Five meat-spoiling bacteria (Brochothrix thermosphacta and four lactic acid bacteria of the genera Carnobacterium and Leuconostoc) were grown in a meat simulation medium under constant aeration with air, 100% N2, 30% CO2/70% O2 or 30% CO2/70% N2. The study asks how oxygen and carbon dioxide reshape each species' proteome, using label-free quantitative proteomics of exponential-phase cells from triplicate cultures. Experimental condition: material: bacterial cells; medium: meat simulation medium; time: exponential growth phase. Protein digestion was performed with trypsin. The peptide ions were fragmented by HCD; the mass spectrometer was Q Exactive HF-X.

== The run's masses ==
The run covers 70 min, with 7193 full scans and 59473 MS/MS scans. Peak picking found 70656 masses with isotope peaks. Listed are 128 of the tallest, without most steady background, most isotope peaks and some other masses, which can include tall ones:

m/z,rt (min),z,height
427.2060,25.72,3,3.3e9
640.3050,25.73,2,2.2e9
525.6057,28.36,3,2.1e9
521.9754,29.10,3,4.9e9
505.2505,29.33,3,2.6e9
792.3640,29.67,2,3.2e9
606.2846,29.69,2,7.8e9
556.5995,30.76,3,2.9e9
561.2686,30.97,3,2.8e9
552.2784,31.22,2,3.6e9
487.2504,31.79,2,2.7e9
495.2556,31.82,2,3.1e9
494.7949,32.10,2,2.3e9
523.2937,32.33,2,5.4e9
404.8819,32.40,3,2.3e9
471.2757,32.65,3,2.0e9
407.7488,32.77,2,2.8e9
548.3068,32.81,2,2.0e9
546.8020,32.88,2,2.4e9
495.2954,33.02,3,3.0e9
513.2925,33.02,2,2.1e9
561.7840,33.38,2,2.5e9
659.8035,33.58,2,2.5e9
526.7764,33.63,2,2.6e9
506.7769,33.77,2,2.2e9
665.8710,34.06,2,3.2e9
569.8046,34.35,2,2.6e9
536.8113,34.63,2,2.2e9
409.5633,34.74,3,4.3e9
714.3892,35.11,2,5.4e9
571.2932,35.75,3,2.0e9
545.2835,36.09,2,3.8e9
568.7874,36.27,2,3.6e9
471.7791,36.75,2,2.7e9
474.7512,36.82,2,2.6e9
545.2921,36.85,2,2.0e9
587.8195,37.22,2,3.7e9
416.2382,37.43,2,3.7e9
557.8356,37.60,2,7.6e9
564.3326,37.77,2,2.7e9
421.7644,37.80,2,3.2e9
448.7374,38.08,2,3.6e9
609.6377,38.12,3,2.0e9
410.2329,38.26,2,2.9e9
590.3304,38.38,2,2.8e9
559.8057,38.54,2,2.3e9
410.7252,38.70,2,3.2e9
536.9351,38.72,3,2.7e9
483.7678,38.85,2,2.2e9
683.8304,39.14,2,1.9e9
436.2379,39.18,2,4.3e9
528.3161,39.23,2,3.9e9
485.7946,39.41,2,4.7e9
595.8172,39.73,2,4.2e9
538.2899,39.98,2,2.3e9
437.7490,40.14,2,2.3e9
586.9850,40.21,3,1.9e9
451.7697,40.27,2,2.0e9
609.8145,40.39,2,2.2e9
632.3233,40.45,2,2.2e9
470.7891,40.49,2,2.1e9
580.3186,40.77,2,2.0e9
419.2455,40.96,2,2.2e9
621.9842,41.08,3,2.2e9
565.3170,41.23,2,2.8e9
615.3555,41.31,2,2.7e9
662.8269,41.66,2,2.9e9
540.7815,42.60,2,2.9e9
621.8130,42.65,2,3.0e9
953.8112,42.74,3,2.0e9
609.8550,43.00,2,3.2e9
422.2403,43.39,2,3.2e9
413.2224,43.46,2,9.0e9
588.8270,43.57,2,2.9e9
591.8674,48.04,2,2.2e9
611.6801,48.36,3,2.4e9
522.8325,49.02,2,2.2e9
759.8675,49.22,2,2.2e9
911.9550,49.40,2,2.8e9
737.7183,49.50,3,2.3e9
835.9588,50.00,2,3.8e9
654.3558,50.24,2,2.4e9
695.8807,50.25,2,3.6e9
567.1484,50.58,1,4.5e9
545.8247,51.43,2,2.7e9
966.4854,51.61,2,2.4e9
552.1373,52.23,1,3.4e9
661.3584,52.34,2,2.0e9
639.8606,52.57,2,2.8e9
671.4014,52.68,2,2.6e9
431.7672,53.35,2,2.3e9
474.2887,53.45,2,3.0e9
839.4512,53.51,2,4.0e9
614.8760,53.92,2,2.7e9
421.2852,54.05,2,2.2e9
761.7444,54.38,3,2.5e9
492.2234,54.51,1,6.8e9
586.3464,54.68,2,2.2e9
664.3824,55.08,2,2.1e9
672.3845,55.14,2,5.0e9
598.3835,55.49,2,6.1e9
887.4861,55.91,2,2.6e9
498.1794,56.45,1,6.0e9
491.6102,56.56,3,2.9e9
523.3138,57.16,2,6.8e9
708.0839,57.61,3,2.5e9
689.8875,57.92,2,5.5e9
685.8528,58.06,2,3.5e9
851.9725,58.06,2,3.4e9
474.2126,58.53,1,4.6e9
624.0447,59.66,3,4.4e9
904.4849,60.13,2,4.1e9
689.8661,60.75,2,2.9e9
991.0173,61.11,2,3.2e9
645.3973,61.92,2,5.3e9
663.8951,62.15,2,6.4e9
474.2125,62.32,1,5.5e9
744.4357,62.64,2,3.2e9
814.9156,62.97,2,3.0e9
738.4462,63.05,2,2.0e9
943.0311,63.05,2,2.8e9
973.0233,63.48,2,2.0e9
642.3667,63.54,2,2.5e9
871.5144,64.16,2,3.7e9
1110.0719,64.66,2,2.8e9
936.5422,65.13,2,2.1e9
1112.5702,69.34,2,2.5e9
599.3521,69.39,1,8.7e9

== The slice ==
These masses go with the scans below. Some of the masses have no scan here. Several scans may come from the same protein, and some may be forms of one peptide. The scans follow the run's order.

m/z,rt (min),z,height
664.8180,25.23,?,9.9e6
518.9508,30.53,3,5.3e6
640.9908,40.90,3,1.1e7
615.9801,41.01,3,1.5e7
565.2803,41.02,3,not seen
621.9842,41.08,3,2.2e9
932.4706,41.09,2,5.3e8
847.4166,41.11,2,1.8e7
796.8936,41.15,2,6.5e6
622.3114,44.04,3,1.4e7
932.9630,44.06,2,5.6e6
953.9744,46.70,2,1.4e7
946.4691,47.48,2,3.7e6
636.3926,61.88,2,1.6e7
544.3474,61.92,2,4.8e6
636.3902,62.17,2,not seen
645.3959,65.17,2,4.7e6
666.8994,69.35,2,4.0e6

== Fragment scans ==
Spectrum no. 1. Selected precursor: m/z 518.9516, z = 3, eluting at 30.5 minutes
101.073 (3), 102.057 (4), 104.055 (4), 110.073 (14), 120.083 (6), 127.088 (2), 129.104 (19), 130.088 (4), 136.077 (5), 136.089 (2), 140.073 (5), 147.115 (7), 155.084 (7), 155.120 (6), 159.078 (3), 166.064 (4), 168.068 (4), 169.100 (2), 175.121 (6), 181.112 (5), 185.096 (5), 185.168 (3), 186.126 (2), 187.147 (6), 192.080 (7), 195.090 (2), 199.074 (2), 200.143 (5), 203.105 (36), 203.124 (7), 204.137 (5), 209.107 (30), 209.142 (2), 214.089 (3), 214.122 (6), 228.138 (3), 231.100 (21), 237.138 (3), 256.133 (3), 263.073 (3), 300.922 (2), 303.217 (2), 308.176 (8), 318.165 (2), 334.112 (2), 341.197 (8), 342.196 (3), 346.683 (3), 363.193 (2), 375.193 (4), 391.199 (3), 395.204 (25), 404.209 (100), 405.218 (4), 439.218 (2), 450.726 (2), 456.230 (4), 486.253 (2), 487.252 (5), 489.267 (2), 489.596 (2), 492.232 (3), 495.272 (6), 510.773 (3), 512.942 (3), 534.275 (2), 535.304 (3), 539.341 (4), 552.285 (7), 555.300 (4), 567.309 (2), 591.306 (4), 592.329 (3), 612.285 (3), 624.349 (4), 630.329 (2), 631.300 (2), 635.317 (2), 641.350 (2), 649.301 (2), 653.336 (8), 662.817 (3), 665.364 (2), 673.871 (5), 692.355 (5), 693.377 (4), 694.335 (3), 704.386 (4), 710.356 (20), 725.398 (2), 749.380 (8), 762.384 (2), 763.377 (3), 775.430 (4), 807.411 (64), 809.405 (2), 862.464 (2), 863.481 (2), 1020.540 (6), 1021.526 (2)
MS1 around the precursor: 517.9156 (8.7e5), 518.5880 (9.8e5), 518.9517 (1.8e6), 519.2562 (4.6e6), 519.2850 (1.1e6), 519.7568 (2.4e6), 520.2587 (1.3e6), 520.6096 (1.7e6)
Potential peptides: {"AHVNIGTIGHVDHGK": "99%"}
Protein: Elongation factor Tu (tuf, A0A2R7ZTT3)
Peaks accounted for: 147.115 = y1; 204.137 = y2; 341.197 = y3; 456.230 = y4; 555.300 = y5; 692.355 = y6; 346.683 = y6(2+); 749.380 = y7; 375.193 = y7(2+); 862.464 = y8; 1020.540 = y10; 510.773 = y10(2+); 567.309 = y11(2+); 673.871 = y13(2+); 495.272 = y14(3+); 209.107 = b2; 308.176 = b3; 535.304 = b5; 592.329 = b6; 693.377 = b7; 863.481 = b9; 129.104 = y1-H2O; 130.088 = y1-NH3; 186.126 = y2-H2O; 665.364 = y13-NH3(2+); 404.209 = b4-H2O; 181.112 = a2; 512.942 = precursor-H2O(3+); 110.073 = H immonium
Further peaks fit a co-eluting peptide: M[Oxidation]DALVESEK [z=2] - 263.073 = b2; 334.112 = b3; 363.193 = y3; 591.306 = y5; 775.430 = y7

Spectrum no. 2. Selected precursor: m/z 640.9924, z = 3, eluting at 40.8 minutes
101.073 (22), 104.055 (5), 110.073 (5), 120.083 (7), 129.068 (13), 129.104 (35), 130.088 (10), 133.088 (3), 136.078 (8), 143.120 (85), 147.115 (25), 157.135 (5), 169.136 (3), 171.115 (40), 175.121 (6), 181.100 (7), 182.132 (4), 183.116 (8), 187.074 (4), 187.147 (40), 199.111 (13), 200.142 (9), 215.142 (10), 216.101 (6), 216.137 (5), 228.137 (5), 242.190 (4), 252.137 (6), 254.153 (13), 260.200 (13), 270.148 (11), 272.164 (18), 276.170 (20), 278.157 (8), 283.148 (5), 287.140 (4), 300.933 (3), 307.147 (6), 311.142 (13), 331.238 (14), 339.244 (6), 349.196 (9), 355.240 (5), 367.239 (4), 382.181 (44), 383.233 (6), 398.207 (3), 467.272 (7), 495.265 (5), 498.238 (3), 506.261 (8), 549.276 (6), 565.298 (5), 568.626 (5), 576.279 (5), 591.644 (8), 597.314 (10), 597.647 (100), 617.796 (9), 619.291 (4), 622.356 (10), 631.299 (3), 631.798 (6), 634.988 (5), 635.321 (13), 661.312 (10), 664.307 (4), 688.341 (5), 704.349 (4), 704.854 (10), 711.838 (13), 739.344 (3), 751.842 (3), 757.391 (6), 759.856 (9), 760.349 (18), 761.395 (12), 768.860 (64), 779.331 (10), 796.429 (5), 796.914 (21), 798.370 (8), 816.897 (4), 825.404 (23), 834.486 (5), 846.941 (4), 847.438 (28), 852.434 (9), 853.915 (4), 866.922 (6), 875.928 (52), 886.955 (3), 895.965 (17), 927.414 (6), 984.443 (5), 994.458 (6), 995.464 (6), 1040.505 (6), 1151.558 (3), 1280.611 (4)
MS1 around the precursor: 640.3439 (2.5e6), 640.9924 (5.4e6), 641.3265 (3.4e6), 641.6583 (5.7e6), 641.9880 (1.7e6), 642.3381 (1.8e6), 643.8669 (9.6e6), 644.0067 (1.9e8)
Potential peptides: {"GITINTSH[Carbamidomethyl]IEYETETR": "75%"}
Protein: Elongation factor Tu (tuf, A0A2R7ZTT3), if the peptide is right
Peaks accounted for: 175.121 = y1; 276.170 = y2; 506.261 = y4; 798.370 = y6; 927.414 = y7; 1040.505 = y8; 617.796 = y9(2+); 661.312 = y10(2+); 711.838 = y11(2+); 768.860 = y12(2+); 825.404 = y13(2+); 875.928 = y14(2+); 171.115 = b2; 272.164 = b3; 759.856 = y12-H2O(2+); 760.349 = y12-NH3(2+); 816.897 = y13-NH3(2+); 866.922 = y14-H2O(2+); 254.153 = b3-H2O; 367.239 = b4-H2O; 635.321 = b11-NH3(2+); 143.120 = a2; 634.988 = precursor-H2O(3+); 110.073 = H immonium; 136.078 = Y immonium

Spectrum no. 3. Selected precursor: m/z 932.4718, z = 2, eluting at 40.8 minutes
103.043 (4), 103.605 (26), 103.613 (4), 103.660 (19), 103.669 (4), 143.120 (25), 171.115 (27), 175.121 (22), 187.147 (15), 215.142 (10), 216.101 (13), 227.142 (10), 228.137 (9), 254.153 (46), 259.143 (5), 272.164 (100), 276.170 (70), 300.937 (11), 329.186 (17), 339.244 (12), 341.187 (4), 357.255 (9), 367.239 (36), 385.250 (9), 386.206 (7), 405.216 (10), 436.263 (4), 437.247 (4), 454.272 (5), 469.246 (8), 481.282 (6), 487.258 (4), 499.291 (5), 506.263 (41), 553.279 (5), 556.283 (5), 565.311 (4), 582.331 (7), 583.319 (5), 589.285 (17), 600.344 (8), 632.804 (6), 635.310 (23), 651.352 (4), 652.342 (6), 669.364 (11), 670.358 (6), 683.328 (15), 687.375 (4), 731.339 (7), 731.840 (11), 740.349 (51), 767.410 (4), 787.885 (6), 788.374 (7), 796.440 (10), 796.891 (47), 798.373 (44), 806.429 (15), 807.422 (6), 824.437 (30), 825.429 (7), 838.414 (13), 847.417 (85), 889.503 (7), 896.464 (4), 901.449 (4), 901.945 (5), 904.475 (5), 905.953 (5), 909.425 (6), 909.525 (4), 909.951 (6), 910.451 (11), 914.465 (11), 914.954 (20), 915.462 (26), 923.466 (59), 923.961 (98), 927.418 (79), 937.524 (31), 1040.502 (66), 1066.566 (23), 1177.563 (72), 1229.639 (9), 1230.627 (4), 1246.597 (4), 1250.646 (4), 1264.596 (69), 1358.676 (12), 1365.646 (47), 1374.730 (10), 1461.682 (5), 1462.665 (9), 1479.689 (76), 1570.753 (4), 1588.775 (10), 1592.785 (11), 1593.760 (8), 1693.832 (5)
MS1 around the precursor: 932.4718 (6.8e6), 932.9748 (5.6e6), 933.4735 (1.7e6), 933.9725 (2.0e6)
Potential peptides: {"GITINTSHIEYETETR": "99%"}
Protein: Elongation factor Tu (tuf, A0A2R7ZTT3)
Peaks accounted for: 175.121 = y1; 276.170 = y2; 405.216 = y3; 506.263 = y4; 635.310 = y5; 798.373 = y6; 927.418 = y7; 1040.502 = y8; 1177.563 = y9; 589.285 = y9(2+); 1264.596 = y10; 632.804 = y10(2+); 1365.646 = y11; 683.328 = y11(2+); 1479.689 = y12; 740.349 = y12(2+); 1592.785 = y13; 796.891 = y13(2+); 1693.832 = y14; 847.417 = y14(2+); 171.115 = b2; 272.164 = b3; 385.250 = b4; 499.291 = b5; 600.344 = b6; 687.375 = b7; 824.437 = b8; 937.524 = b9; 1066.566 = b10; 1229.639 = b11; 1358.676 = b12; 1588.775 = b14; 259.143 = y2-NH3; 1246.597 = y10-H2O; 1461.682 = y12-H2O; 1462.665 = y12-NH3; 731.339 = y12-H2O(2+); 731.840 = y12-NH3(2+); 787.885 = y13-H2O(2+); 788.374 = y13-NH3(2+); 838.414 = y14-H2O(2+); 254.153 = b3-H2O; 367.239 = b4-H2O; 481.282 = b5-H2O; 582.331 = b6-H2O; 583.319 = b6-NH3; 669.364 = b7-H2O; 806.429 = b8-H2O; 1570.753 = b14-H2O; 143.120 = a2; 357.255 = a4; 796.440 = a8; 909.525 = a9; 923.466 = precursor-H2O(2+); 923.961 = precursor-NH3(2+); 187.147 = int IT-CO; 215.142 = int IT; 216.101 = int NT; 228.137 = int IN; 329.186 = int TIN

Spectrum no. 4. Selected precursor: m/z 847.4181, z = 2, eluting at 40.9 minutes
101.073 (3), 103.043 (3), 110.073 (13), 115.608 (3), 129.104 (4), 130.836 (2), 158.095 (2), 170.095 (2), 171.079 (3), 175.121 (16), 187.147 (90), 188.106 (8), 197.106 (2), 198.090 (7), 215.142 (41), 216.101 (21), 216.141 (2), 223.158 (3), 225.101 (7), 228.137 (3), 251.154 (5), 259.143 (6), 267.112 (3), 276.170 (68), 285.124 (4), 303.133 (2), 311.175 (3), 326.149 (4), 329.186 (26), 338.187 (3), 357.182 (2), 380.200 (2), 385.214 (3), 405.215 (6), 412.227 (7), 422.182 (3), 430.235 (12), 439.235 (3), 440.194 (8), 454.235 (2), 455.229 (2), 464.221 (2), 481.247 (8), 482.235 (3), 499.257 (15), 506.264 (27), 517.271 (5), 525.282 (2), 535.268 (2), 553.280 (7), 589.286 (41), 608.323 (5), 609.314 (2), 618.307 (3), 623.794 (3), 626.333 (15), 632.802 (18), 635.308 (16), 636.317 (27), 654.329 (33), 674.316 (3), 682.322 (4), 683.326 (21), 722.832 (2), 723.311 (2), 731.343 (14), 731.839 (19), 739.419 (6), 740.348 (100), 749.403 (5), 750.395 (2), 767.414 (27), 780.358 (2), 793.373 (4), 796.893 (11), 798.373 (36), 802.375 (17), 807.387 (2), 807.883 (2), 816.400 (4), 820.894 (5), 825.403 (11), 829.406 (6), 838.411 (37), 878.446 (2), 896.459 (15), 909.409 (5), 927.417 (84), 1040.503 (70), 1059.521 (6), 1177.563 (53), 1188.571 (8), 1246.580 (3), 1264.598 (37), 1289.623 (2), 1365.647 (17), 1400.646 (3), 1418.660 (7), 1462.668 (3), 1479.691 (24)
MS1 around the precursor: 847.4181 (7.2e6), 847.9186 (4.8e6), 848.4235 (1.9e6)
Against scan 3, the neutral mass is about 170.11 Da lighter. The two peak together, so the shorter may have broken off the longer in the ion source. Shared peaks include that scan's y9(2+), y10, y10(2+), y11, y11(2+), y12, y12(2+) and y13(2+). Shifted by that mass: scan 3's b4 to 215.142 (b2 here), b5 to 329.186 (b3 here), b6 to 430.235 (b4 here), b7 to 517.271 (b5 here), b8 to 654.329 (b6 here).
Potential peptides: {"TINTSHIEYETETR": "99%"}
Protein: Elongation factor Tu (tuf, A0A2R7ZTT3)
Peaks accounted for: 175.121 = y1; 276.170 = y2; 405.215 = y3; 506.264 = y4; 635.308 = y5; 798.373 = y6; 927.417 = y7; 1040.503 = y8; 1177.563 = y9; 589.286 = y9(2+); 1264.598 = y10; 632.802 = y10(2+); 1365.647 = y11; 683.326 = y11(2+); 1479.691 = y12; 740.348 = y12(2+); 796.893 = y13(2+); 215.142 = b2; 329.186 = b3; 430.235 = b4; 517.271 = b5; 654.329 = b6; 767.414 = b7; 896.459 = b8; 1059.521 = b9; 1188.571 = b10; 1289.623 = b11; 1418.660 = b12; 158.095 = y1-NH3; 259.143 = y2-NH3; 780.358 = y6-H2O; 909.409 = y7-H2O; 1246.580 = y10-H2O; 623.794 = y10-H2O(2+); 674.316 = y11-H2O(2+); 1462.668 = y12-NH3; 731.343 = y12-H2O(2+); 731.839 = y12-NH3(2+); 311.175 = b3-H2O; 412.227 = b4-H2O; 499.257 = b5-H2O; 636.317 = b6-H2O; 749.403 = b7-H2O; 750.395 = b7-NH3; 878.446 = b8-H2O; 1400.646 = b12-H2O; 187.147 = a2; 626.333 = a6; 739.419 = a7; 838.411 = precursor-H2O(2+); 188.106 = int NT-CO; 197.106 = int SH-CO; 198.090 = int NT-H2O; 216.101 = int NT; 223.158 = int HI-CO; 225.101 = int SH; 228.137 = int IN; 251.154 = int HI; 285.124 = int NTS-H2O; 303.133 = int NTS; 326.149 = int TSH; 338.187 = int SHI; 380.200 = int HIE; 439.235 = int TSHI; 440.194 = int NTSH; 110.073 = H immonium

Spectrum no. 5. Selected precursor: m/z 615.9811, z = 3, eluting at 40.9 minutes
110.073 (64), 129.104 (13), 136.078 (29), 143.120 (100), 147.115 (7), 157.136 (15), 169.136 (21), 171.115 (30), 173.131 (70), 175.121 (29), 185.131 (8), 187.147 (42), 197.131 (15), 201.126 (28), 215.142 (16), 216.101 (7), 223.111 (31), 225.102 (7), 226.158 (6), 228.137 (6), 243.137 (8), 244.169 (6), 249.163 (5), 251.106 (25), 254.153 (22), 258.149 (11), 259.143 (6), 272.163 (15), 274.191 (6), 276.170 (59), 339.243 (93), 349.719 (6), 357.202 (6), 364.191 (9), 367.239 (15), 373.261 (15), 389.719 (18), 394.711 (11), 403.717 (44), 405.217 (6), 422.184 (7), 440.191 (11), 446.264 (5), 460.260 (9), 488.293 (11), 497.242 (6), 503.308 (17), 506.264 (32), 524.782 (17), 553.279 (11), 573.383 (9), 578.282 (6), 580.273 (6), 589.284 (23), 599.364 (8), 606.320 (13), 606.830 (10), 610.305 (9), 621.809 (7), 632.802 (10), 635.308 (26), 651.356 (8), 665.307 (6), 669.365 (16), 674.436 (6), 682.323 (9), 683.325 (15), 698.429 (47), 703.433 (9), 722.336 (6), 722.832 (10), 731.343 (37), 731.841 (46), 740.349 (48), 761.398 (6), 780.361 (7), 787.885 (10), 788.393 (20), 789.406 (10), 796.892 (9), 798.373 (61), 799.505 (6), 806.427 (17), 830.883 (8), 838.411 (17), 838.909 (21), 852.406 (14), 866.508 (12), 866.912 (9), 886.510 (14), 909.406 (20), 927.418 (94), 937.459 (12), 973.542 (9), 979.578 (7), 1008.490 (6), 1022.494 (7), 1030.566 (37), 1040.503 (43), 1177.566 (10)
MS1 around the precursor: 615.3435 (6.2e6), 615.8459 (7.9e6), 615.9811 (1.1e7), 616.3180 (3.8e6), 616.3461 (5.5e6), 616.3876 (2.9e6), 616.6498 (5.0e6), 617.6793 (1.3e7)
Potential peptides: {"GITINT[Dehydrated]SHIEYETETR": "45%", "GIT[Dehydrated]INTSHIEYETETR": "20%"}
Protein: Elongation factor Tu (tuf, A0A2R7ZTT3), if the peptide is right
Peaks accounted for (first sequence): 175.121 = y1; 276.170 = y2; 405.217 = y3; 506.264 = y4; 635.308 = y5; 798.373 = y6; 927.418 = y7; 1040.503 = y8; 1177.566 = y9; 589.284 = y9(2+); 632.802 = y10(2+); 731.343 = y12(2+); 787.885 = y13(2+); 838.411 = y14(2+); 171.115 = b2; 272.163 = b3; 669.365 = b7; 806.427 = b8; 403.717 = b8(2+); 460.260 = b9(2+); 524.782 = b10(2+); 606.320 = b11(2+); 259.143 = y2-NH3; 780.361 = y6-H2O; 909.406 = y7-H2O; 1022.494 = y8-H2O; 722.336 = y12-H2O(2+); 722.832 = y12-NH3(2+); 254.153 = b3-H2O; 367.239 = b4-H2O; 651.356 = b7-H2O; 789.406 = b8-NH3; 394.711 = b8-H2O(2+); 143.120 = a2; 244.169 = a3; 610.305 = precursor-NH3(3+); 187.147 = int IT-CO; 197.131 = int IT-H2O; 215.142 = int IT; 225.102 = int SH; 228.137 = int IN; 243.137 = int IE; 422.184 = int NT[Dehydrated]SH; 110.073 = H immonium; 136.078 = Y immonium; 731.841 = y12(2+)+i; 838.909 = y14(2+)+i

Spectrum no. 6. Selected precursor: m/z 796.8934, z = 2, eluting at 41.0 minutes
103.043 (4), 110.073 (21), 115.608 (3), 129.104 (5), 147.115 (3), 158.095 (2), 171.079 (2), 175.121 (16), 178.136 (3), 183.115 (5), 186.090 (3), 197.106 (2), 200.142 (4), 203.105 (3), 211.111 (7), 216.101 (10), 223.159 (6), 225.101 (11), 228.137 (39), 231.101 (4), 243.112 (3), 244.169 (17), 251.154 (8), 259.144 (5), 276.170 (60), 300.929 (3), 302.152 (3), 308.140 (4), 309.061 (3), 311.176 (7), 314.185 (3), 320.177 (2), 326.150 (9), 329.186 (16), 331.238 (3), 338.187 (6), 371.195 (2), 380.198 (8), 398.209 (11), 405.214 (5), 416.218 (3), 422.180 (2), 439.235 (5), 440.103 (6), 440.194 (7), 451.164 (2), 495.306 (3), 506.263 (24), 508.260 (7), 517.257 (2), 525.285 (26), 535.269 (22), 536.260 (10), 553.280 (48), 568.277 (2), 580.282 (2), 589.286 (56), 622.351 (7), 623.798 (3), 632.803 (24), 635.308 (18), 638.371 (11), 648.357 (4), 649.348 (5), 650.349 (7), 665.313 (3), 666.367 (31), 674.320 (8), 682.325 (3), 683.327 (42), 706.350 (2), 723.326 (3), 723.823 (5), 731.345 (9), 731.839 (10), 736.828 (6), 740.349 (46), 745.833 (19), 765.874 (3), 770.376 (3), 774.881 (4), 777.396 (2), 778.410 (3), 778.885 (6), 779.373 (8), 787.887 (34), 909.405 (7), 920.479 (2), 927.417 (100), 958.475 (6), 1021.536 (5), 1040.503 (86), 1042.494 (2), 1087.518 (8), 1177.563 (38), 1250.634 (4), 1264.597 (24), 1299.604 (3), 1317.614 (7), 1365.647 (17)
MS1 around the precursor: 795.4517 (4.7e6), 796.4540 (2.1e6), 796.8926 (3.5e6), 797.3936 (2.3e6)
Against scan 4, this peptide measures about 101.05 Da lighter. Recurring here: scan 4's y8, y9, y9(2+), y10, y10(2+), y11, y11(2+) and y12(2+). Shifted by that mass: that scan's b3 to 228.137 (b2 here), b4 to 329.186 (b3 here), b5 to 416.218 (b4 here), b6 to 553.280 (b5 here), b7 to 666.367 (b6 here).
Potential peptides: {"INTSHIEYETETR": "99%"}
Protein: Elongation factor Tu (tuf, A0A2R7ZTT3)
Peaks accounted for: 175.121 = y1; 276.170 = y2; 405.214 = y3; 506.263 = y4; 635.308 = y5; 927.417 = y7; 1040.503 = y8; 1177.563 = y9; 589.286 = y9(2+); 1264.597 = y10; 632.803 = y10(2+); 1365.647 = y11; 683.327 = y11(2+); 740.349 = y12(2+); 228.137 = b2; 329.186 = b3; 416.218 = b4; 553.280 = b5; 666.367 = b6; 398.209 = b7(2+); 958.475 = b8; 1087.518 = b9; 1317.614 = b11; 158.095 = y1-NH3; 259.144 = y2-NH3; 909.405 = y7-H2O; 580.282 = y9-H2O(2+); 623.798 = y10-H2O(2+); 674.320 = y11-H2O(2+); 731.345 = y12-H2O(2+); 731.839 = y12-NH3(2+); 211.111 = b2-NH3; 311.176 = b3-H2O; 535.269 = b5-H2O; 648.357 = b6-H2O; 777.396 = b7-H2O; 1299.604 = b11-H2O; 200.142 = a2; 525.285 = a5; 638.371 = a6; 787.887 = precursor-H2O(2+); 197.106 = int SH-CO; 203.105 = int ET-CO; 216.101 = int NT; 223.159 = int HI-CO; 225.101 = int SH; 231.101 = int ET; 251.154 = int HI; 308.140 = int TSH-H2O; 320.177 = int SHI-H2O; 326.150 = int TSH; 338.187 = int SHI; 380.198 = int HIE; 439.235 = int TSHI; 440.194 = int NTSH; 110.073 = H immonium

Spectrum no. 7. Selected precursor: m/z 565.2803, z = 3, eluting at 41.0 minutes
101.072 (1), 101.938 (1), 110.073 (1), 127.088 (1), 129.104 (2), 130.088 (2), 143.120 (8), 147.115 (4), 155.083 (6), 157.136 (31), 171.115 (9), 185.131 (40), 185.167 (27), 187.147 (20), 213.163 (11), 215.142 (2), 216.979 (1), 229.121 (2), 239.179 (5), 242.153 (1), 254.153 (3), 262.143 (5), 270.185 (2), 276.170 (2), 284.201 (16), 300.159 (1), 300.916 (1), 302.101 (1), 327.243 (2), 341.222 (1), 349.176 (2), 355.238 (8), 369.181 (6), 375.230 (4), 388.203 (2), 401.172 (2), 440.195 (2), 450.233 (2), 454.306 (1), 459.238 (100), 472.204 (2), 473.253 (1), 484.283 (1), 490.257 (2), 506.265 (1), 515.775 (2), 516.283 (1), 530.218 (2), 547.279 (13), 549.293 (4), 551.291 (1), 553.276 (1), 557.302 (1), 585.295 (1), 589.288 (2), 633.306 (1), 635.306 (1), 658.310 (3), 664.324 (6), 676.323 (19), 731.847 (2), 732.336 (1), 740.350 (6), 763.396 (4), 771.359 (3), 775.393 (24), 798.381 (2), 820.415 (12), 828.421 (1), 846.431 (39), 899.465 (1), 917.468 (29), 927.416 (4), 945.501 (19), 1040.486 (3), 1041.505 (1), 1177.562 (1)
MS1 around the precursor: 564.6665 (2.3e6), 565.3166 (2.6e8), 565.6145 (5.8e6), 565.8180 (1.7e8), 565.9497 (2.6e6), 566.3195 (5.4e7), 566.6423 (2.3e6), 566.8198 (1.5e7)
Same neutral mass as scan 4, in a different charge state and at about the same time. Shared peaks include scan 4's y2, y4, y5, y6, y7, y9, y9(2+) and y12(2+).
Potential peptides: {"TINTSHIEYETETR": "85%"}
Protein: Elongation factor Tu (tuf, A0A2R7ZTT3)
Peaks accounted for: 276.170 = y2; 506.265 = y4; 635.306 = y5; 798.381 = y6; 927.416 = y7; 1177.562 = y9; 589.288 = y9(2+); 740.350 = y12(2+); 215.142 = b2; 1041.505 = b9-H2O; 187.147 = a2; 110.073 = H immonium

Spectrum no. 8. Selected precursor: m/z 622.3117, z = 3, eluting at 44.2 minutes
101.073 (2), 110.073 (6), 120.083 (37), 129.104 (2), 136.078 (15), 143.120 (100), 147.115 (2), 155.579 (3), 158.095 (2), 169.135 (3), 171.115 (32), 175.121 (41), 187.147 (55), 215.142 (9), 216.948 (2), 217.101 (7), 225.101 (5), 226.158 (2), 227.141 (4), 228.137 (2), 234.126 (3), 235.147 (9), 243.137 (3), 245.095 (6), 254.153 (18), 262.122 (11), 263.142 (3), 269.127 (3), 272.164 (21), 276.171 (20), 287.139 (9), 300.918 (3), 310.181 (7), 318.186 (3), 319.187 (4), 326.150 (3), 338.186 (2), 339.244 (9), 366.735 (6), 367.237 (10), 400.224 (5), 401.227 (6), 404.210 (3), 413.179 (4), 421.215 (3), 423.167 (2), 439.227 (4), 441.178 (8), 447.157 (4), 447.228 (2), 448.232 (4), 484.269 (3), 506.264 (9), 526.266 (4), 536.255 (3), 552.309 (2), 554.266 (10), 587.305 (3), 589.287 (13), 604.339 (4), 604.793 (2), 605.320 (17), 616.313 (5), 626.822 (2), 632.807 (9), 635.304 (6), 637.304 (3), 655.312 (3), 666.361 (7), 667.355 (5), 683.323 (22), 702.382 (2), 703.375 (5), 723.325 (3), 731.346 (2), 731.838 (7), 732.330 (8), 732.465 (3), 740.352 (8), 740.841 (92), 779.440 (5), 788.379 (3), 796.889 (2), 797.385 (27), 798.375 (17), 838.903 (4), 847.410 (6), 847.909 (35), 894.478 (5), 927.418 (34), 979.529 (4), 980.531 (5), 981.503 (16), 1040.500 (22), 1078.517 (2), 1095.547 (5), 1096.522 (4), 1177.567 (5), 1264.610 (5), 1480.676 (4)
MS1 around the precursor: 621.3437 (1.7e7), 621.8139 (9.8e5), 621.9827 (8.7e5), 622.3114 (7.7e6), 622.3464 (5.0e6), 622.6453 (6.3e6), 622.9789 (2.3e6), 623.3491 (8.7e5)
Relative to scan 3, the neutral mass is about 0.98 Da heavier. Recurring here: scan 3's y5, y6, y7, y8, y9, y9(2+), y10(2+) and y11(2+). Shifted by that mass, divided by the ion's charge: scan 3's y12 to 1480.676, y12(2+) to 740.841, y13(2+) to 797.385, y14(2+) to 847.909.
Potential peptides: {"GITIN[Deamidated]TSHIEYETETR": "99%"}
Protein: Elongation factor Tu (tuf, A0A2R7ZTT3)
Peaks accounted for: 175.121 = y1; 276.171 = y2; 506.264 = y4; 635.304 = y5; 798.375 = y6; 927.418 = y7; 1040.500 = y8; 1177.567 = y9; 589.287 = y9(2+); 632.807 = y10(2+); 683.323 = y11(2+); 1480.676 = y12; 740.841 = y12(2+); 797.385 = y13(2+); 847.909 = y14(2+); 171.115 = b2; 272.164 = b3; 158.095 = y1-NH3; 731.838 = y12-H2O(2+); 732.330 = y12-NH3(2+); 788.379 = y13-H2O(2+); 838.903 = y14-H2O(2+); 254.153 = b3-H2O; 367.237 = b4-H2O; 404.210 = b8-H2O(2+); 143.120 = a2; 616.313 = precursor-H2O(3+); 187.147 = int IT-CO; 215.142 = int IT; 225.101 = int SH; 243.137 = int IE; 326.150 = int TSH; 338.186 = int SHI; 441.178 = int N[Deamidated]TSH; 110.073 = H immonium; 136.078 = Y immonium

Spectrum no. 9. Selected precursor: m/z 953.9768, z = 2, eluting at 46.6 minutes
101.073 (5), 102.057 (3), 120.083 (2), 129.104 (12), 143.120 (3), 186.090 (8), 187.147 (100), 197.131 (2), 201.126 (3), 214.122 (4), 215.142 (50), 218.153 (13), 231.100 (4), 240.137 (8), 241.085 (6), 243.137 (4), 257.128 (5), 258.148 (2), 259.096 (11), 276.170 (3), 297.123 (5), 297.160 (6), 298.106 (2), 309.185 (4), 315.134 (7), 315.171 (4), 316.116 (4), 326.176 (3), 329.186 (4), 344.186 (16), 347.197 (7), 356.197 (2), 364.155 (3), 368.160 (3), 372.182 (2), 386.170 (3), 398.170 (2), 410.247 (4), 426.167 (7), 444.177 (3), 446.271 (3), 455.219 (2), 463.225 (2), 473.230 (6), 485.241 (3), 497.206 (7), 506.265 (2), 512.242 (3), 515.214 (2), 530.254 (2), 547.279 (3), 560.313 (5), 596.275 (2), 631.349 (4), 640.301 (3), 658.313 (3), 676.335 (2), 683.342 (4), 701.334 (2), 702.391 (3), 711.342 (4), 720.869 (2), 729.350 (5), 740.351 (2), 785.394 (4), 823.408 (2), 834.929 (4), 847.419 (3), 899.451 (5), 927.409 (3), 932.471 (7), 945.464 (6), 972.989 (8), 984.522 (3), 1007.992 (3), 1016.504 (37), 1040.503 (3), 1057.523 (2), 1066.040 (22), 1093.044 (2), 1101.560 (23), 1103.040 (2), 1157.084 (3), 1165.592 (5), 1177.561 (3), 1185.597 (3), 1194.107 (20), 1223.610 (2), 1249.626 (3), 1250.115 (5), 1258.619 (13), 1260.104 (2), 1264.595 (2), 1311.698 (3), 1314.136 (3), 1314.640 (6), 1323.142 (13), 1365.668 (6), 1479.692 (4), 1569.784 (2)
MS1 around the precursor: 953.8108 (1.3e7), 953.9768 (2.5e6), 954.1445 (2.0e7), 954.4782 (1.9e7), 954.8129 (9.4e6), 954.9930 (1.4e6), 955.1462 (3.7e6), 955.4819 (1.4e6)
Potential peptides: {"[Carbamyl]-GITINTSHIEYETETR": "35%"}
Protein: Elongation factor Tu (tuf, A0A2R7ZTT3), if the peptide is right
Peaks accounted for: 276.170 = y2; 506.265 = y4; 927.409 = y7; 1040.503 = y8; 1177.561 = y9; 1264.595 = y10; 1479.692 = y12; 740.351 = y12(2+); 847.419 = y14(2+); 214.122 = b2; 315.171 = b3; 701.334 = b12(2+); 512.242 = y8-NH3(2+); 297.160 = b3-H2O; 410.247 = b4-H2O; 945.464 = precursor-NH3(2+); 102.057 = E immonium

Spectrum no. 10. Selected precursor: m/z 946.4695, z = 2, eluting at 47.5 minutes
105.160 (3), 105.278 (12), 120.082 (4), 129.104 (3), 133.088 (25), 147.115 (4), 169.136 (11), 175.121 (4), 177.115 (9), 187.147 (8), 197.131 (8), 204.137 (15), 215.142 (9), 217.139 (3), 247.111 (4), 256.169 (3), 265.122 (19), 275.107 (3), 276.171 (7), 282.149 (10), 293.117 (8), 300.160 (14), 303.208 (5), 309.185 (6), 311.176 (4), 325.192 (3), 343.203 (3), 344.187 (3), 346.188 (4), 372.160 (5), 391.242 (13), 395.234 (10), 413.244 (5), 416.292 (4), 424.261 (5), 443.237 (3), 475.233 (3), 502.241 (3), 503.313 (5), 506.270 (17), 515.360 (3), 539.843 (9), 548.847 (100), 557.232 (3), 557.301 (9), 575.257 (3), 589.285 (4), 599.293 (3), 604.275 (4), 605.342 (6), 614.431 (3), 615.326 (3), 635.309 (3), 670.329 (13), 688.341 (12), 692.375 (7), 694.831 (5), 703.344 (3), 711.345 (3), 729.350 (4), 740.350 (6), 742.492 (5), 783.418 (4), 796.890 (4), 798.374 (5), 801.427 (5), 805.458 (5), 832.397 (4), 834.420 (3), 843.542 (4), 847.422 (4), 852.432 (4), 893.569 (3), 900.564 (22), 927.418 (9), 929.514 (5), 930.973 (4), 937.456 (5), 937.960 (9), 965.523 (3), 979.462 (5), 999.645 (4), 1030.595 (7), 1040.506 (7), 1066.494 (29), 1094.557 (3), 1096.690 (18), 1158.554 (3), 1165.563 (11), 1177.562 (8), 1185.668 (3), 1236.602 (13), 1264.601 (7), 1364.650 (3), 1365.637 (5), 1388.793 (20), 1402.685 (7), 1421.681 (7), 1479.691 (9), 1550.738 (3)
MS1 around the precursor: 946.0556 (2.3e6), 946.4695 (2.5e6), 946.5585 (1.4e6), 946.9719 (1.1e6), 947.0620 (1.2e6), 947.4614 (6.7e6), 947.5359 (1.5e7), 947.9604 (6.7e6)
Against scan 3, the neutral mass is about 28.00 Da heavier. The peaks in common include scan 3's y9, y9(2+), y10, y11, y12, y12(2+), y13(2+) and y14(2+). Shifted by that mass: scan 3's b3 to 300.160, b4 to 413.244, b8 to 852.432, b9 to 965.523, b10 to 1094.557.
Potential peptides: {"[Formyl]-GITINTSHIEYETETR": "85%"}
Protein: Elongation factor Tu (tuf, A0A2R7ZTT3)
Peaks accounted for: 175.121 = y1; 276.171 = y2; 635.309 = y5; 798.374 = y6; 927.418 = y7; 1040.506 = y8; 1177.562 = y9; 589.285 = y9(2+); 1264.601 = y10; 1365.637 = y11; 1479.691 = y12; 740.350 = y12(2+); 796.890 = y13(2+); 847.422 = y14(2+); 300.160 = b3; 413.244 = b4; 852.432 = b8; 965.523 = b9; 1094.557 = b10; 282.149 = b3-H2O; 395.234 = b4-H2O; 834.420 = b8-H2O; 937.456 = precursor-H2O(2+); 937.960 = precursor-NH3(2+)

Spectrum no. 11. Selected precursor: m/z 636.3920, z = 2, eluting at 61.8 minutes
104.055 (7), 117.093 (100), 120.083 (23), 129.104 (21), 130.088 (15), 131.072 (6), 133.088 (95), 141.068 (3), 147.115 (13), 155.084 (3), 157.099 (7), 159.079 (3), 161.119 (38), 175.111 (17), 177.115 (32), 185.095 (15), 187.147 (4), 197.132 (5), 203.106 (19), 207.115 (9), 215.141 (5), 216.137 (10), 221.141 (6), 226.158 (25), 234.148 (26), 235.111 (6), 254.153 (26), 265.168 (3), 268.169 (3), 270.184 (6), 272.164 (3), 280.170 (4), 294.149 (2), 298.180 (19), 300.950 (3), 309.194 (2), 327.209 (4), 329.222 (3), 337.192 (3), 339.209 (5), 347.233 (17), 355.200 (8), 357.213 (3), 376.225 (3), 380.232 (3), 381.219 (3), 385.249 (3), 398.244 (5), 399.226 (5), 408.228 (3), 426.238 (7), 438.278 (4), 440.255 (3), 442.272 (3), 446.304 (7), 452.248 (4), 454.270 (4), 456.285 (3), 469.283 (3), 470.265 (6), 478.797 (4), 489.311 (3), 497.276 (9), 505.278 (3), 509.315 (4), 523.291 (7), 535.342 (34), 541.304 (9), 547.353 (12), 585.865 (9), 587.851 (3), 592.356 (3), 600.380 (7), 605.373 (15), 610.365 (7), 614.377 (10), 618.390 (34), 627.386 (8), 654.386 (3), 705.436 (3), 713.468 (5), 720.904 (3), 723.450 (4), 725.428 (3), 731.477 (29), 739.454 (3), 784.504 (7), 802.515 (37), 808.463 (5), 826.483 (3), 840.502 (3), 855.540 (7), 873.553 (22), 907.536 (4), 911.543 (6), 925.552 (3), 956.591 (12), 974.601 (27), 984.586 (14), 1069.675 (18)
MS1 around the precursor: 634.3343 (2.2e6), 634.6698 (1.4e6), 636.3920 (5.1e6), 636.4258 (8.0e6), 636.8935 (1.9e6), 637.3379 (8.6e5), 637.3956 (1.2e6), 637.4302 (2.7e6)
Potential peptides: {"TTLT[Dehydrated]AAIATVLSK": "30%"}
Protein: Elongation factor Tu (tuf, A0A2R7ZTT3), if the peptide is right
Peaks accounted for: 147.115 = y1; 234.148 = y2; 347.233 = y3; 446.304 = y4; 547.353 = y5; 618.390 = y6; 731.477 = y7; 802.515 = y8; 873.553 = y9; 956.591 = y10; 478.797 = y10(2+); 1069.675 = y11; 535.342 = y11(2+); 585.865 = y12(2+); 203.106 = b2; 399.226 = b4; 470.265 = b5; 541.304 = b6; 654.386 = b7; 725.428 = b8; 826.483 = b9; 925.552 = b10; 129.104 = y1-H2O; 130.088 = y1-NH3; 216.137 = y2-H2O; 329.222 = y3-H2O; 600.380 = y6-H2O; 713.468 = y7-H2O; 784.504 = y8-H2O; 855.540 = y9-H2O; 185.095 = b2-H2O; 298.180 = b3-H2O; 381.219 = b4-H2O; 523.291 = b6-H2O; 808.463 = b9-H2O; 907.536 = b10-H2O; 175.111 = a2; 442.272 = a5; 627.386 = precursor-H2O(2+); 155.084 = int T[Dehydrated]A; 187.147 = int TL-CO; 197.132 = int LT[Dehydrated]; 215.141 = int TL; 254.153 = int ATV-H2O; 268.169 = int LT[Dehydrated]A; 272.164 = int ATV; 327.209 = int AAIA; 339.209 = int LT[Dehydrated]AA; 385.249 = int IATV

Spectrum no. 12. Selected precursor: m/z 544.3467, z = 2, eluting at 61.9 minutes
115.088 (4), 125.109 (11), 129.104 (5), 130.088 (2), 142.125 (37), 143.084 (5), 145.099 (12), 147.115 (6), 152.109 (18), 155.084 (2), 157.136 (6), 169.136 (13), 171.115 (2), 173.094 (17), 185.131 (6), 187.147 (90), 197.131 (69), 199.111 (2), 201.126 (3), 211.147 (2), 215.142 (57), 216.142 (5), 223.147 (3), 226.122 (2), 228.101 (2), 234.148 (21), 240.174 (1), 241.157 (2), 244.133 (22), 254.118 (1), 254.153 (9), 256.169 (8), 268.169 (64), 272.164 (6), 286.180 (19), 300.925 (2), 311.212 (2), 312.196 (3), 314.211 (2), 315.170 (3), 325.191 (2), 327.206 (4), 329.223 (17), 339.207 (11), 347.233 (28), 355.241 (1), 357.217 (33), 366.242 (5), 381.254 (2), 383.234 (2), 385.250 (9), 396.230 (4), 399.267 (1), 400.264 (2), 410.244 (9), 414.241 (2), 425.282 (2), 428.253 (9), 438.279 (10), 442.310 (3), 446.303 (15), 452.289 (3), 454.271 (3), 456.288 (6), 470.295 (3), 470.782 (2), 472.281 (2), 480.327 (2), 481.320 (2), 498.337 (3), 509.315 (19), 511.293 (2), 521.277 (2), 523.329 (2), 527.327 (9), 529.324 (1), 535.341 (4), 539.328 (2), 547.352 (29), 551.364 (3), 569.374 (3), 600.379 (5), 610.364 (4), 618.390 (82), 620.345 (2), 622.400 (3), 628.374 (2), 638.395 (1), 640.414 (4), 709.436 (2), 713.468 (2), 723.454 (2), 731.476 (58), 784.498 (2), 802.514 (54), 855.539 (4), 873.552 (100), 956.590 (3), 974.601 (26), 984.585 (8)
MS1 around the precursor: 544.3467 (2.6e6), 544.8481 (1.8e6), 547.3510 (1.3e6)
Potential peptides: {"LTAAIATVLSK": "99%"}
Protein: Elongation factor Tu (tuf, A0A2R7ZTT3)
Peaks accounted for: 147.115 = y1; 234.148 = y2; 347.233 = y3; 446.303 = y4; 547.352 = y5; 618.390 = y6; 731.476 = y7; 366.242 = y7(2+); 802.514 = y8; 873.552 = y9; 974.601 = y10; 215.142 = b2; 286.180 = b3; 357.217 = b4; 129.104 = y1-H2O; 130.088 = y1-NH3; 329.223 = y3-H2O; 600.379 = y6-H2O; 713.468 = y7-H2O; 784.498 = y8-H2O; 855.539 = y9-H2O; 956.590 = y10-H2O; 197.131 = b2-H2O; 268.169 = b3-H2O; 339.207 = b4-H2O; 452.289 = b5-H2O; 523.329 = b6-H2O; 723.454 = b8-H2O; 187.147 = a2; 535.341 = precursor-H2O(2+); 115.088 = int AA-CO; 143.084 = int AA; 145.099 = int TA-CO; 155.084 = int TA-H2O; 157.136 = int AI-CO; 173.094 = int TA; 185.131 = int AI; 201.126 = int TV; 226.122 = int TAA-H2O; 244.133 = int TAA; 254.153 = int ATV-H2O; 256.169 = int AAI; 272.164 = int ATV; 314.211 = int TVL; 327.206 = int AAIA; 385.250 = int IATV

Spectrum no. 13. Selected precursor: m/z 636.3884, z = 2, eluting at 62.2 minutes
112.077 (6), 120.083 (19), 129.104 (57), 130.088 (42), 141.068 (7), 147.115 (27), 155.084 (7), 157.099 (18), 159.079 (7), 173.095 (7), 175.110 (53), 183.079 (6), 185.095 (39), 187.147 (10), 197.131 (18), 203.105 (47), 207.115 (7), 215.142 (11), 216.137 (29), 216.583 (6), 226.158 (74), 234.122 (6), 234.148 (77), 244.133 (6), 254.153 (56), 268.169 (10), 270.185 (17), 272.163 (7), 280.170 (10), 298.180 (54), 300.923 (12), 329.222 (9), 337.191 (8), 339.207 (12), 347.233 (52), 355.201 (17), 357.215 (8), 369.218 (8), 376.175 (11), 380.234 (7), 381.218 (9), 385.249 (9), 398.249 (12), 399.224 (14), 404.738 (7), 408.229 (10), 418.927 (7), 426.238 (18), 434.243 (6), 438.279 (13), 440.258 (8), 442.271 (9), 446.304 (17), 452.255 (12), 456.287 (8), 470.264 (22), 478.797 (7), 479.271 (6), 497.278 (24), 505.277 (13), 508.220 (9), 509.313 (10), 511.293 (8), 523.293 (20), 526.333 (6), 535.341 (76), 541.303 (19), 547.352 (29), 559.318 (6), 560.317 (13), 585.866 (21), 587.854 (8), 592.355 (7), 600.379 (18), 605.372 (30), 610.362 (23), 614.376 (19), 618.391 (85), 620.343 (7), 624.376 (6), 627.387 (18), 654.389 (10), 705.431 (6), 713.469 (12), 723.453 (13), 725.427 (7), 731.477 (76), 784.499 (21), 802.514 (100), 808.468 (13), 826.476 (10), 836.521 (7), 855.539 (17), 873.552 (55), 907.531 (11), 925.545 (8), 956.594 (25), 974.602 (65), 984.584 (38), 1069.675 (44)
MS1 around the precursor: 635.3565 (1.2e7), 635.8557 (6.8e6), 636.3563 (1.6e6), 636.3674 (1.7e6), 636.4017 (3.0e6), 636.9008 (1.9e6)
Relative to scan 12, the neutral mass is about 184.08 Da heavier. The peaks in common include that scan's y2, y3, y4, y5, y6, y7, y8 and y9. Shifted by that mass: that scan's b2 to 399.224 (b4 here), b3 to 470.264 (b5 here), b4 to 541.303 (b6 here).
Potential peptides: {"TTLT[Dehydrated]AAIATVLSK": "55%"}
Protein: Elongation factor Tu (tuf, A0A2R7ZTT3), if the peptide is right
Peaks accounted for: 147.115 = y1; 234.148 = y2; 347.233 = y3; 446.304 = y4; 547.352 = y5; 618.391 = y6; 731.477 = y7; 802.514 = y8; 873.552 = y9; 956.594 = y10; 478.797 = y10(2+); 1069.675 = y11; 535.341 = y11(2+); 585.866 = y12(2+); 203.105 = b2; 399.224 = b4; 470.264 = b5; 541.303 = b6; 654.389 = b7; 725.427 = b8; 826.476 = b9; 925.545 = b10; 129.104 = y1-H2O; 130.088 = y1-NH3; 216.137 = y2-H2O; 329.222 = y3-H2O; 600.379 = y6-H2O; 713.469 = y7-H2O; 784.499 = y8-H2O; 855.539 = y9-H2O; 526.333 = y11-H2O(2+); 185.095 = b2-H2O; 298.180 = b3-H2O; 381.218 = b4-H2O; 452.255 = b5-H2O; 523.293 = b6-H2O; 808.468 = b9-H2O; 907.531 = b10-H2O; 175.110 = a2; 442.271 = a5; 627.387 = precursor-H2O(2+); 155.084 = int T[Dehydrated]A; 173.095 = int AT; 187.147 = int TL-CO; 197.131 = int LT[Dehydrated]; 215.142 = int TL; 254.153 = int ATV-H2O; 268.169 = int LT[Dehydrated]A; 272.163 = int ATV; 339.207 = int LT[Dehydrated]AA; 357.215 = int AIAT; 369.218 = int TLT[Dehydrated]A; 385.249 = int IATV

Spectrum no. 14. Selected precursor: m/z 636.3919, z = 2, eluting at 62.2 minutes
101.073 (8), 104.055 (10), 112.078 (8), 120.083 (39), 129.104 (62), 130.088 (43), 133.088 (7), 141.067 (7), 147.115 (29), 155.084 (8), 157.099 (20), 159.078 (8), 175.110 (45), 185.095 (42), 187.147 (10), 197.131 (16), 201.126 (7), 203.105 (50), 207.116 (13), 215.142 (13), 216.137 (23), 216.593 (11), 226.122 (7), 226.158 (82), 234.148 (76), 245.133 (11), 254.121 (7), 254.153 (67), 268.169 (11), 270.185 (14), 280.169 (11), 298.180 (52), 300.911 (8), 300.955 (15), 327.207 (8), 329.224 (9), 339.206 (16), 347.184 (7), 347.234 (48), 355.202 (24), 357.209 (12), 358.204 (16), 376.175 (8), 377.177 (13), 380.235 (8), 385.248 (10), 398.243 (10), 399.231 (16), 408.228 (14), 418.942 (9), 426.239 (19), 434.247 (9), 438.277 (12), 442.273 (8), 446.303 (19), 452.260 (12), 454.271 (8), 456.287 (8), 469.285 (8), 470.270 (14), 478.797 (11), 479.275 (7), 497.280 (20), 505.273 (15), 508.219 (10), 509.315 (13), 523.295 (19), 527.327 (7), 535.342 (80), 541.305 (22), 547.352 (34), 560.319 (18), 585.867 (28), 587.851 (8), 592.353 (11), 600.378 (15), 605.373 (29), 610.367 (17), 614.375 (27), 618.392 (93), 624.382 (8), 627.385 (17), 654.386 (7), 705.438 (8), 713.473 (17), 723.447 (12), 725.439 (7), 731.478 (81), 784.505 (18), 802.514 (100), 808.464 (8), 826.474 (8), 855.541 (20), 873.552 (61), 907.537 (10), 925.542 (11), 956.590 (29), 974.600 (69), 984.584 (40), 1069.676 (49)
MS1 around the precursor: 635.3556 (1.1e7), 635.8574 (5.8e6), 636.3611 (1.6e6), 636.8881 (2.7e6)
Potential peptides: {"TTLT[Dehydrated]AAIATVLSK": "45%"}
Protein: Elongation factor Tu (tuf, A0A2R7ZTT3), if the peptide is right
Peaks accounted for: 147.115 = y1; 234.148 = y2; 347.234 = y3; 446.303 = y4; 547.352 = y5; 618.392 = y6; 731.478 = y7; 802.514 = y8; 873.552 = y9; 956.590 = y10; 478.797 = y10(2+); 1069.676 = y11; 535.342 = y11(2+); 585.867 = y12(2+); 203.105 = b2; 399.231 = b4; 470.270 = b5; 541.305 = b6; 654.386 = b7; 826.474 = b9; 925.542 = b10; 129.104 = y1-H2O; 130.088 = y1-NH3; 216.137 = y2-H2O; 329.224 = y3-H2O; 600.378 = y6-H2O; 784.505 = y8-H2O; 855.541 = y9-H2O; 185.095 = b2-H2O; 298.180 = b3-H2O; 452.260 = b5-H2O; 523.295 = b6-H2O; 808.464 = b9-H2O; 907.537 = b10-H2O; 175.110 = a2; 442.273 = a5; 627.385 = precursor-H2O(2+); 155.084 = int T[Dehydrated]A; 187.147 = int TL-CO; 197.131 = int LT[Dehydrated]; 201.126 = int TV; 215.142 = int TL; 226.122 = int T[Dehydrated]AA; 268.169 = int LT[Dehydrated]A; 327.207 = int AAIA; 339.206 = int LT[Dehydrated]AA; 385.248 = int IATV

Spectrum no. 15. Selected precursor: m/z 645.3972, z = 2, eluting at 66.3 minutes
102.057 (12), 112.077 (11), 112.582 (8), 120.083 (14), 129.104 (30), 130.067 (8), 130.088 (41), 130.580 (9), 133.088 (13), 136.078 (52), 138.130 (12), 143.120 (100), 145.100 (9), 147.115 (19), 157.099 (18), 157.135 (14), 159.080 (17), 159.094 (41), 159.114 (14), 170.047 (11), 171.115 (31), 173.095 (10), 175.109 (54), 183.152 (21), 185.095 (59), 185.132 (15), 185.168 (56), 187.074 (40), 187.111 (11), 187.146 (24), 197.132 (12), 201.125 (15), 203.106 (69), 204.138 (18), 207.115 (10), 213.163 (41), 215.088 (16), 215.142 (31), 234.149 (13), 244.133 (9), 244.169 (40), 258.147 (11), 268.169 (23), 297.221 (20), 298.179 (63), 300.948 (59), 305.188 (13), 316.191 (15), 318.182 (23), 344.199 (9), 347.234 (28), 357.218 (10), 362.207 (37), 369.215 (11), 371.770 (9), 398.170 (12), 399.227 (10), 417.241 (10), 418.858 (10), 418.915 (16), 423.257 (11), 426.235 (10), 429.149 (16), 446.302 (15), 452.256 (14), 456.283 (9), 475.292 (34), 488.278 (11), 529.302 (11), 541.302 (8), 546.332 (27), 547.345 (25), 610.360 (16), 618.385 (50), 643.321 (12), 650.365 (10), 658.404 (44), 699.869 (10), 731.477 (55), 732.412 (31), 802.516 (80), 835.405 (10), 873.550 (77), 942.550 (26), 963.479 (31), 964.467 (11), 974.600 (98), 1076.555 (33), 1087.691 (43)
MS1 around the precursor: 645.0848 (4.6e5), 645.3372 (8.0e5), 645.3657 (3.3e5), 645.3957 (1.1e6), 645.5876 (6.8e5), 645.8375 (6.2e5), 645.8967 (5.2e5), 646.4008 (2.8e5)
Relative to scan 12, the neutral mass is about 202.10 Da heavier. Shared peaks include scan 12's y3, y4, y5, y6, y7, y8, y9 and y10. Moved by the same mass: scan 12's b2 to 417.241 (b4 here), b3 to 488.278 (b5 here).
Potential peptides: {"TTLTAAIATVLSK": "99%"}
Protein: Elongation factor Tu (tuf, A0A2R7ZTT3)
Peaks accounted for: 147.115 = y1; 234.149 = y2; 347.234 = y3; 446.302 = y4; 547.345 = y5; 618.385 = y6; 731.477 = y7; 802.516 = y8; 873.550 = y9; 974.600 = y10; 1087.691 = y11; 203.106 = b2; 316.191 = b3; 417.241 = b4; 488.278 = b5; 129.104 = y1-H2O; 130.088 = y1-NH3; 185.095 = b2-H2O; 298.179 = b3-H2O; 399.227 = b4-H2O; 541.302 = b6-H2O; 175.109 = a2; 244.133 = int TAA; 357.218 = int LTAA

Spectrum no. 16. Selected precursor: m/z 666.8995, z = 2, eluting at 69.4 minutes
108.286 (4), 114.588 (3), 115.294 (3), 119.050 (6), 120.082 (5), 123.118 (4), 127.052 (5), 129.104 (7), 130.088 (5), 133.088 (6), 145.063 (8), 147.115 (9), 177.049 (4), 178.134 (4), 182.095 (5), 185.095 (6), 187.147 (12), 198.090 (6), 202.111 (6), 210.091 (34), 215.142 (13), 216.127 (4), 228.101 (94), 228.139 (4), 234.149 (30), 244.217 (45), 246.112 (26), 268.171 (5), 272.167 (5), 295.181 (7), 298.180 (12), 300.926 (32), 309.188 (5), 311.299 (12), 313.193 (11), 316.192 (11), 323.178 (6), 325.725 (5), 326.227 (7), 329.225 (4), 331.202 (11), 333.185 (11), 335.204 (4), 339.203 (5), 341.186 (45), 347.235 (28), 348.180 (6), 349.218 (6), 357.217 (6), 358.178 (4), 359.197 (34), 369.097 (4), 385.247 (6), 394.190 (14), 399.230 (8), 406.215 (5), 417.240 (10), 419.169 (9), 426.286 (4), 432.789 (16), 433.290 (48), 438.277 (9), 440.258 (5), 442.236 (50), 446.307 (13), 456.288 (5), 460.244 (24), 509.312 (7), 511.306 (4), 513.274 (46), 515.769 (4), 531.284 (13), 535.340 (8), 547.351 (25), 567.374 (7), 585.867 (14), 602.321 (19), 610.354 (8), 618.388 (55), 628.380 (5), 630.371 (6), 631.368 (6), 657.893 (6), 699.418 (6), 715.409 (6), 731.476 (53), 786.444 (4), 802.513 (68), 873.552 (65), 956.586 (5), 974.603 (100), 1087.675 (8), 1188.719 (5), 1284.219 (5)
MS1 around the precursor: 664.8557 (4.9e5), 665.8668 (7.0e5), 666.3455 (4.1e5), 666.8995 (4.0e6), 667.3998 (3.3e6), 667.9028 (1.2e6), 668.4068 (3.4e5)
Relative to scan 15, this peptide measures about 43.00 Da heavier. The peaks in common include that scan's y4, y5, y6, y7, y8, y9, y10 and y11. Shifted by that mass: scan 15's b2 to 246.112, b3 to 359.197, b4 to 460.244, b5 to 531.284.
Potential peptides: {"[Carbamyl]-TTLTAAIATVLSK": "90%"}
Protein: Elongation factor Tu (tuf, A0A2R7ZTT3)
Peaks accounted for: 147.115 = y1; 234.149 = y2; 347.235 = y3; 446.307 = y4; 547.351 = y5; 618.388 = y6; 731.476 = y7; 802.513 = y8; 873.552 = y9; 974.603 = y10; 1087.675 = y11; 145.063 = b1; 246.112 = b2; 359.197 = b3; 460.244 = b4; 531.284 = b5; 602.321 = b6; 715.409 = b7; 786.444 = b8; 129.104 = y1-H2O; 130.088 = y1-NH3; 329.225 = y3-H2O; 956.586 = y10-H2O; 535.340 = y11-H2O(2+); 585.867 = y12-H2O(2+); 228.101 = b2-H2O; 341.186 = b3-H2O; 442.236 = b4-H2O; 513.274 = b5-H2O; 331.202 = a3; 657.893 = precursor-H2O(2+); 187.147 = int TL-CO; 215.142 = int TL; 298.180 = int TLT-H2O; 316.192 = int TLT; 357.217 = int LTAA; 385.247 = int IATV

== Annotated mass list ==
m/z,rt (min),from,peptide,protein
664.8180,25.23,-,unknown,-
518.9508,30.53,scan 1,AHVNIGTIGHVDHGK,tuf
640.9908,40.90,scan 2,GITINTSH[Carbamidomethyl]IEYETETR (uncertain),"tuf, if the peptide is right"
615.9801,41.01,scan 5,GITINT[Dehydrated]SHIEYETETR (only a guess),"tuf, if the peptide is right"
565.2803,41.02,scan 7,TINTSHIEYETETR,tuf
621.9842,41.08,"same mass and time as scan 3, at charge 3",GITINTSHIEYETETR,tuf
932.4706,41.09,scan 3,GITINTSHIEYETETR,tuf
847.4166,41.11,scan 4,TINTSHIEYETETR,tuf
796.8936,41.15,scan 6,INTSHIEYETETR,tuf
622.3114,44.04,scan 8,GITIN[Deamidated]TSHIEYETETR,tuf
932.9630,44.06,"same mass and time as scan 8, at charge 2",GITIN[Deamidated]TSHIEYETETR,tuf
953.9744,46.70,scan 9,[Carbamyl]-GITINTSHIEYETETR (only a guess),"tuf, if the peptide is right"
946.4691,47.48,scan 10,[Formyl]-GITINTSHIEYETETR,tuf
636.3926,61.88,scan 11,TTLT[Dehydrated]AAIATVLSK (only a guess),"tuf, if the peptide is right"
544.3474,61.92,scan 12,LTAAIATVLSK,tuf
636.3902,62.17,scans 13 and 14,TTLT[Dehydrated]AAIATVLSK (uncertain),"tuf, if the peptide is right"
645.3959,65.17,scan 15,TTLTAAIATVLSK,tuf
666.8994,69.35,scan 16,[Carbamyl]-TTLTAAIATVLSK,tuf

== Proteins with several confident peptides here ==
- Scans 1, 3, 4, 6, 7, 8, 10, 12, 15 and 16: 6 peptides of Elongation factor Tu (tuf, A0A2R7ZTT3). These scans cover residues 11-38 and 60-75 of its 395 residues. Scans 2, 5, 9, 11, 13 and 14 may belong here too.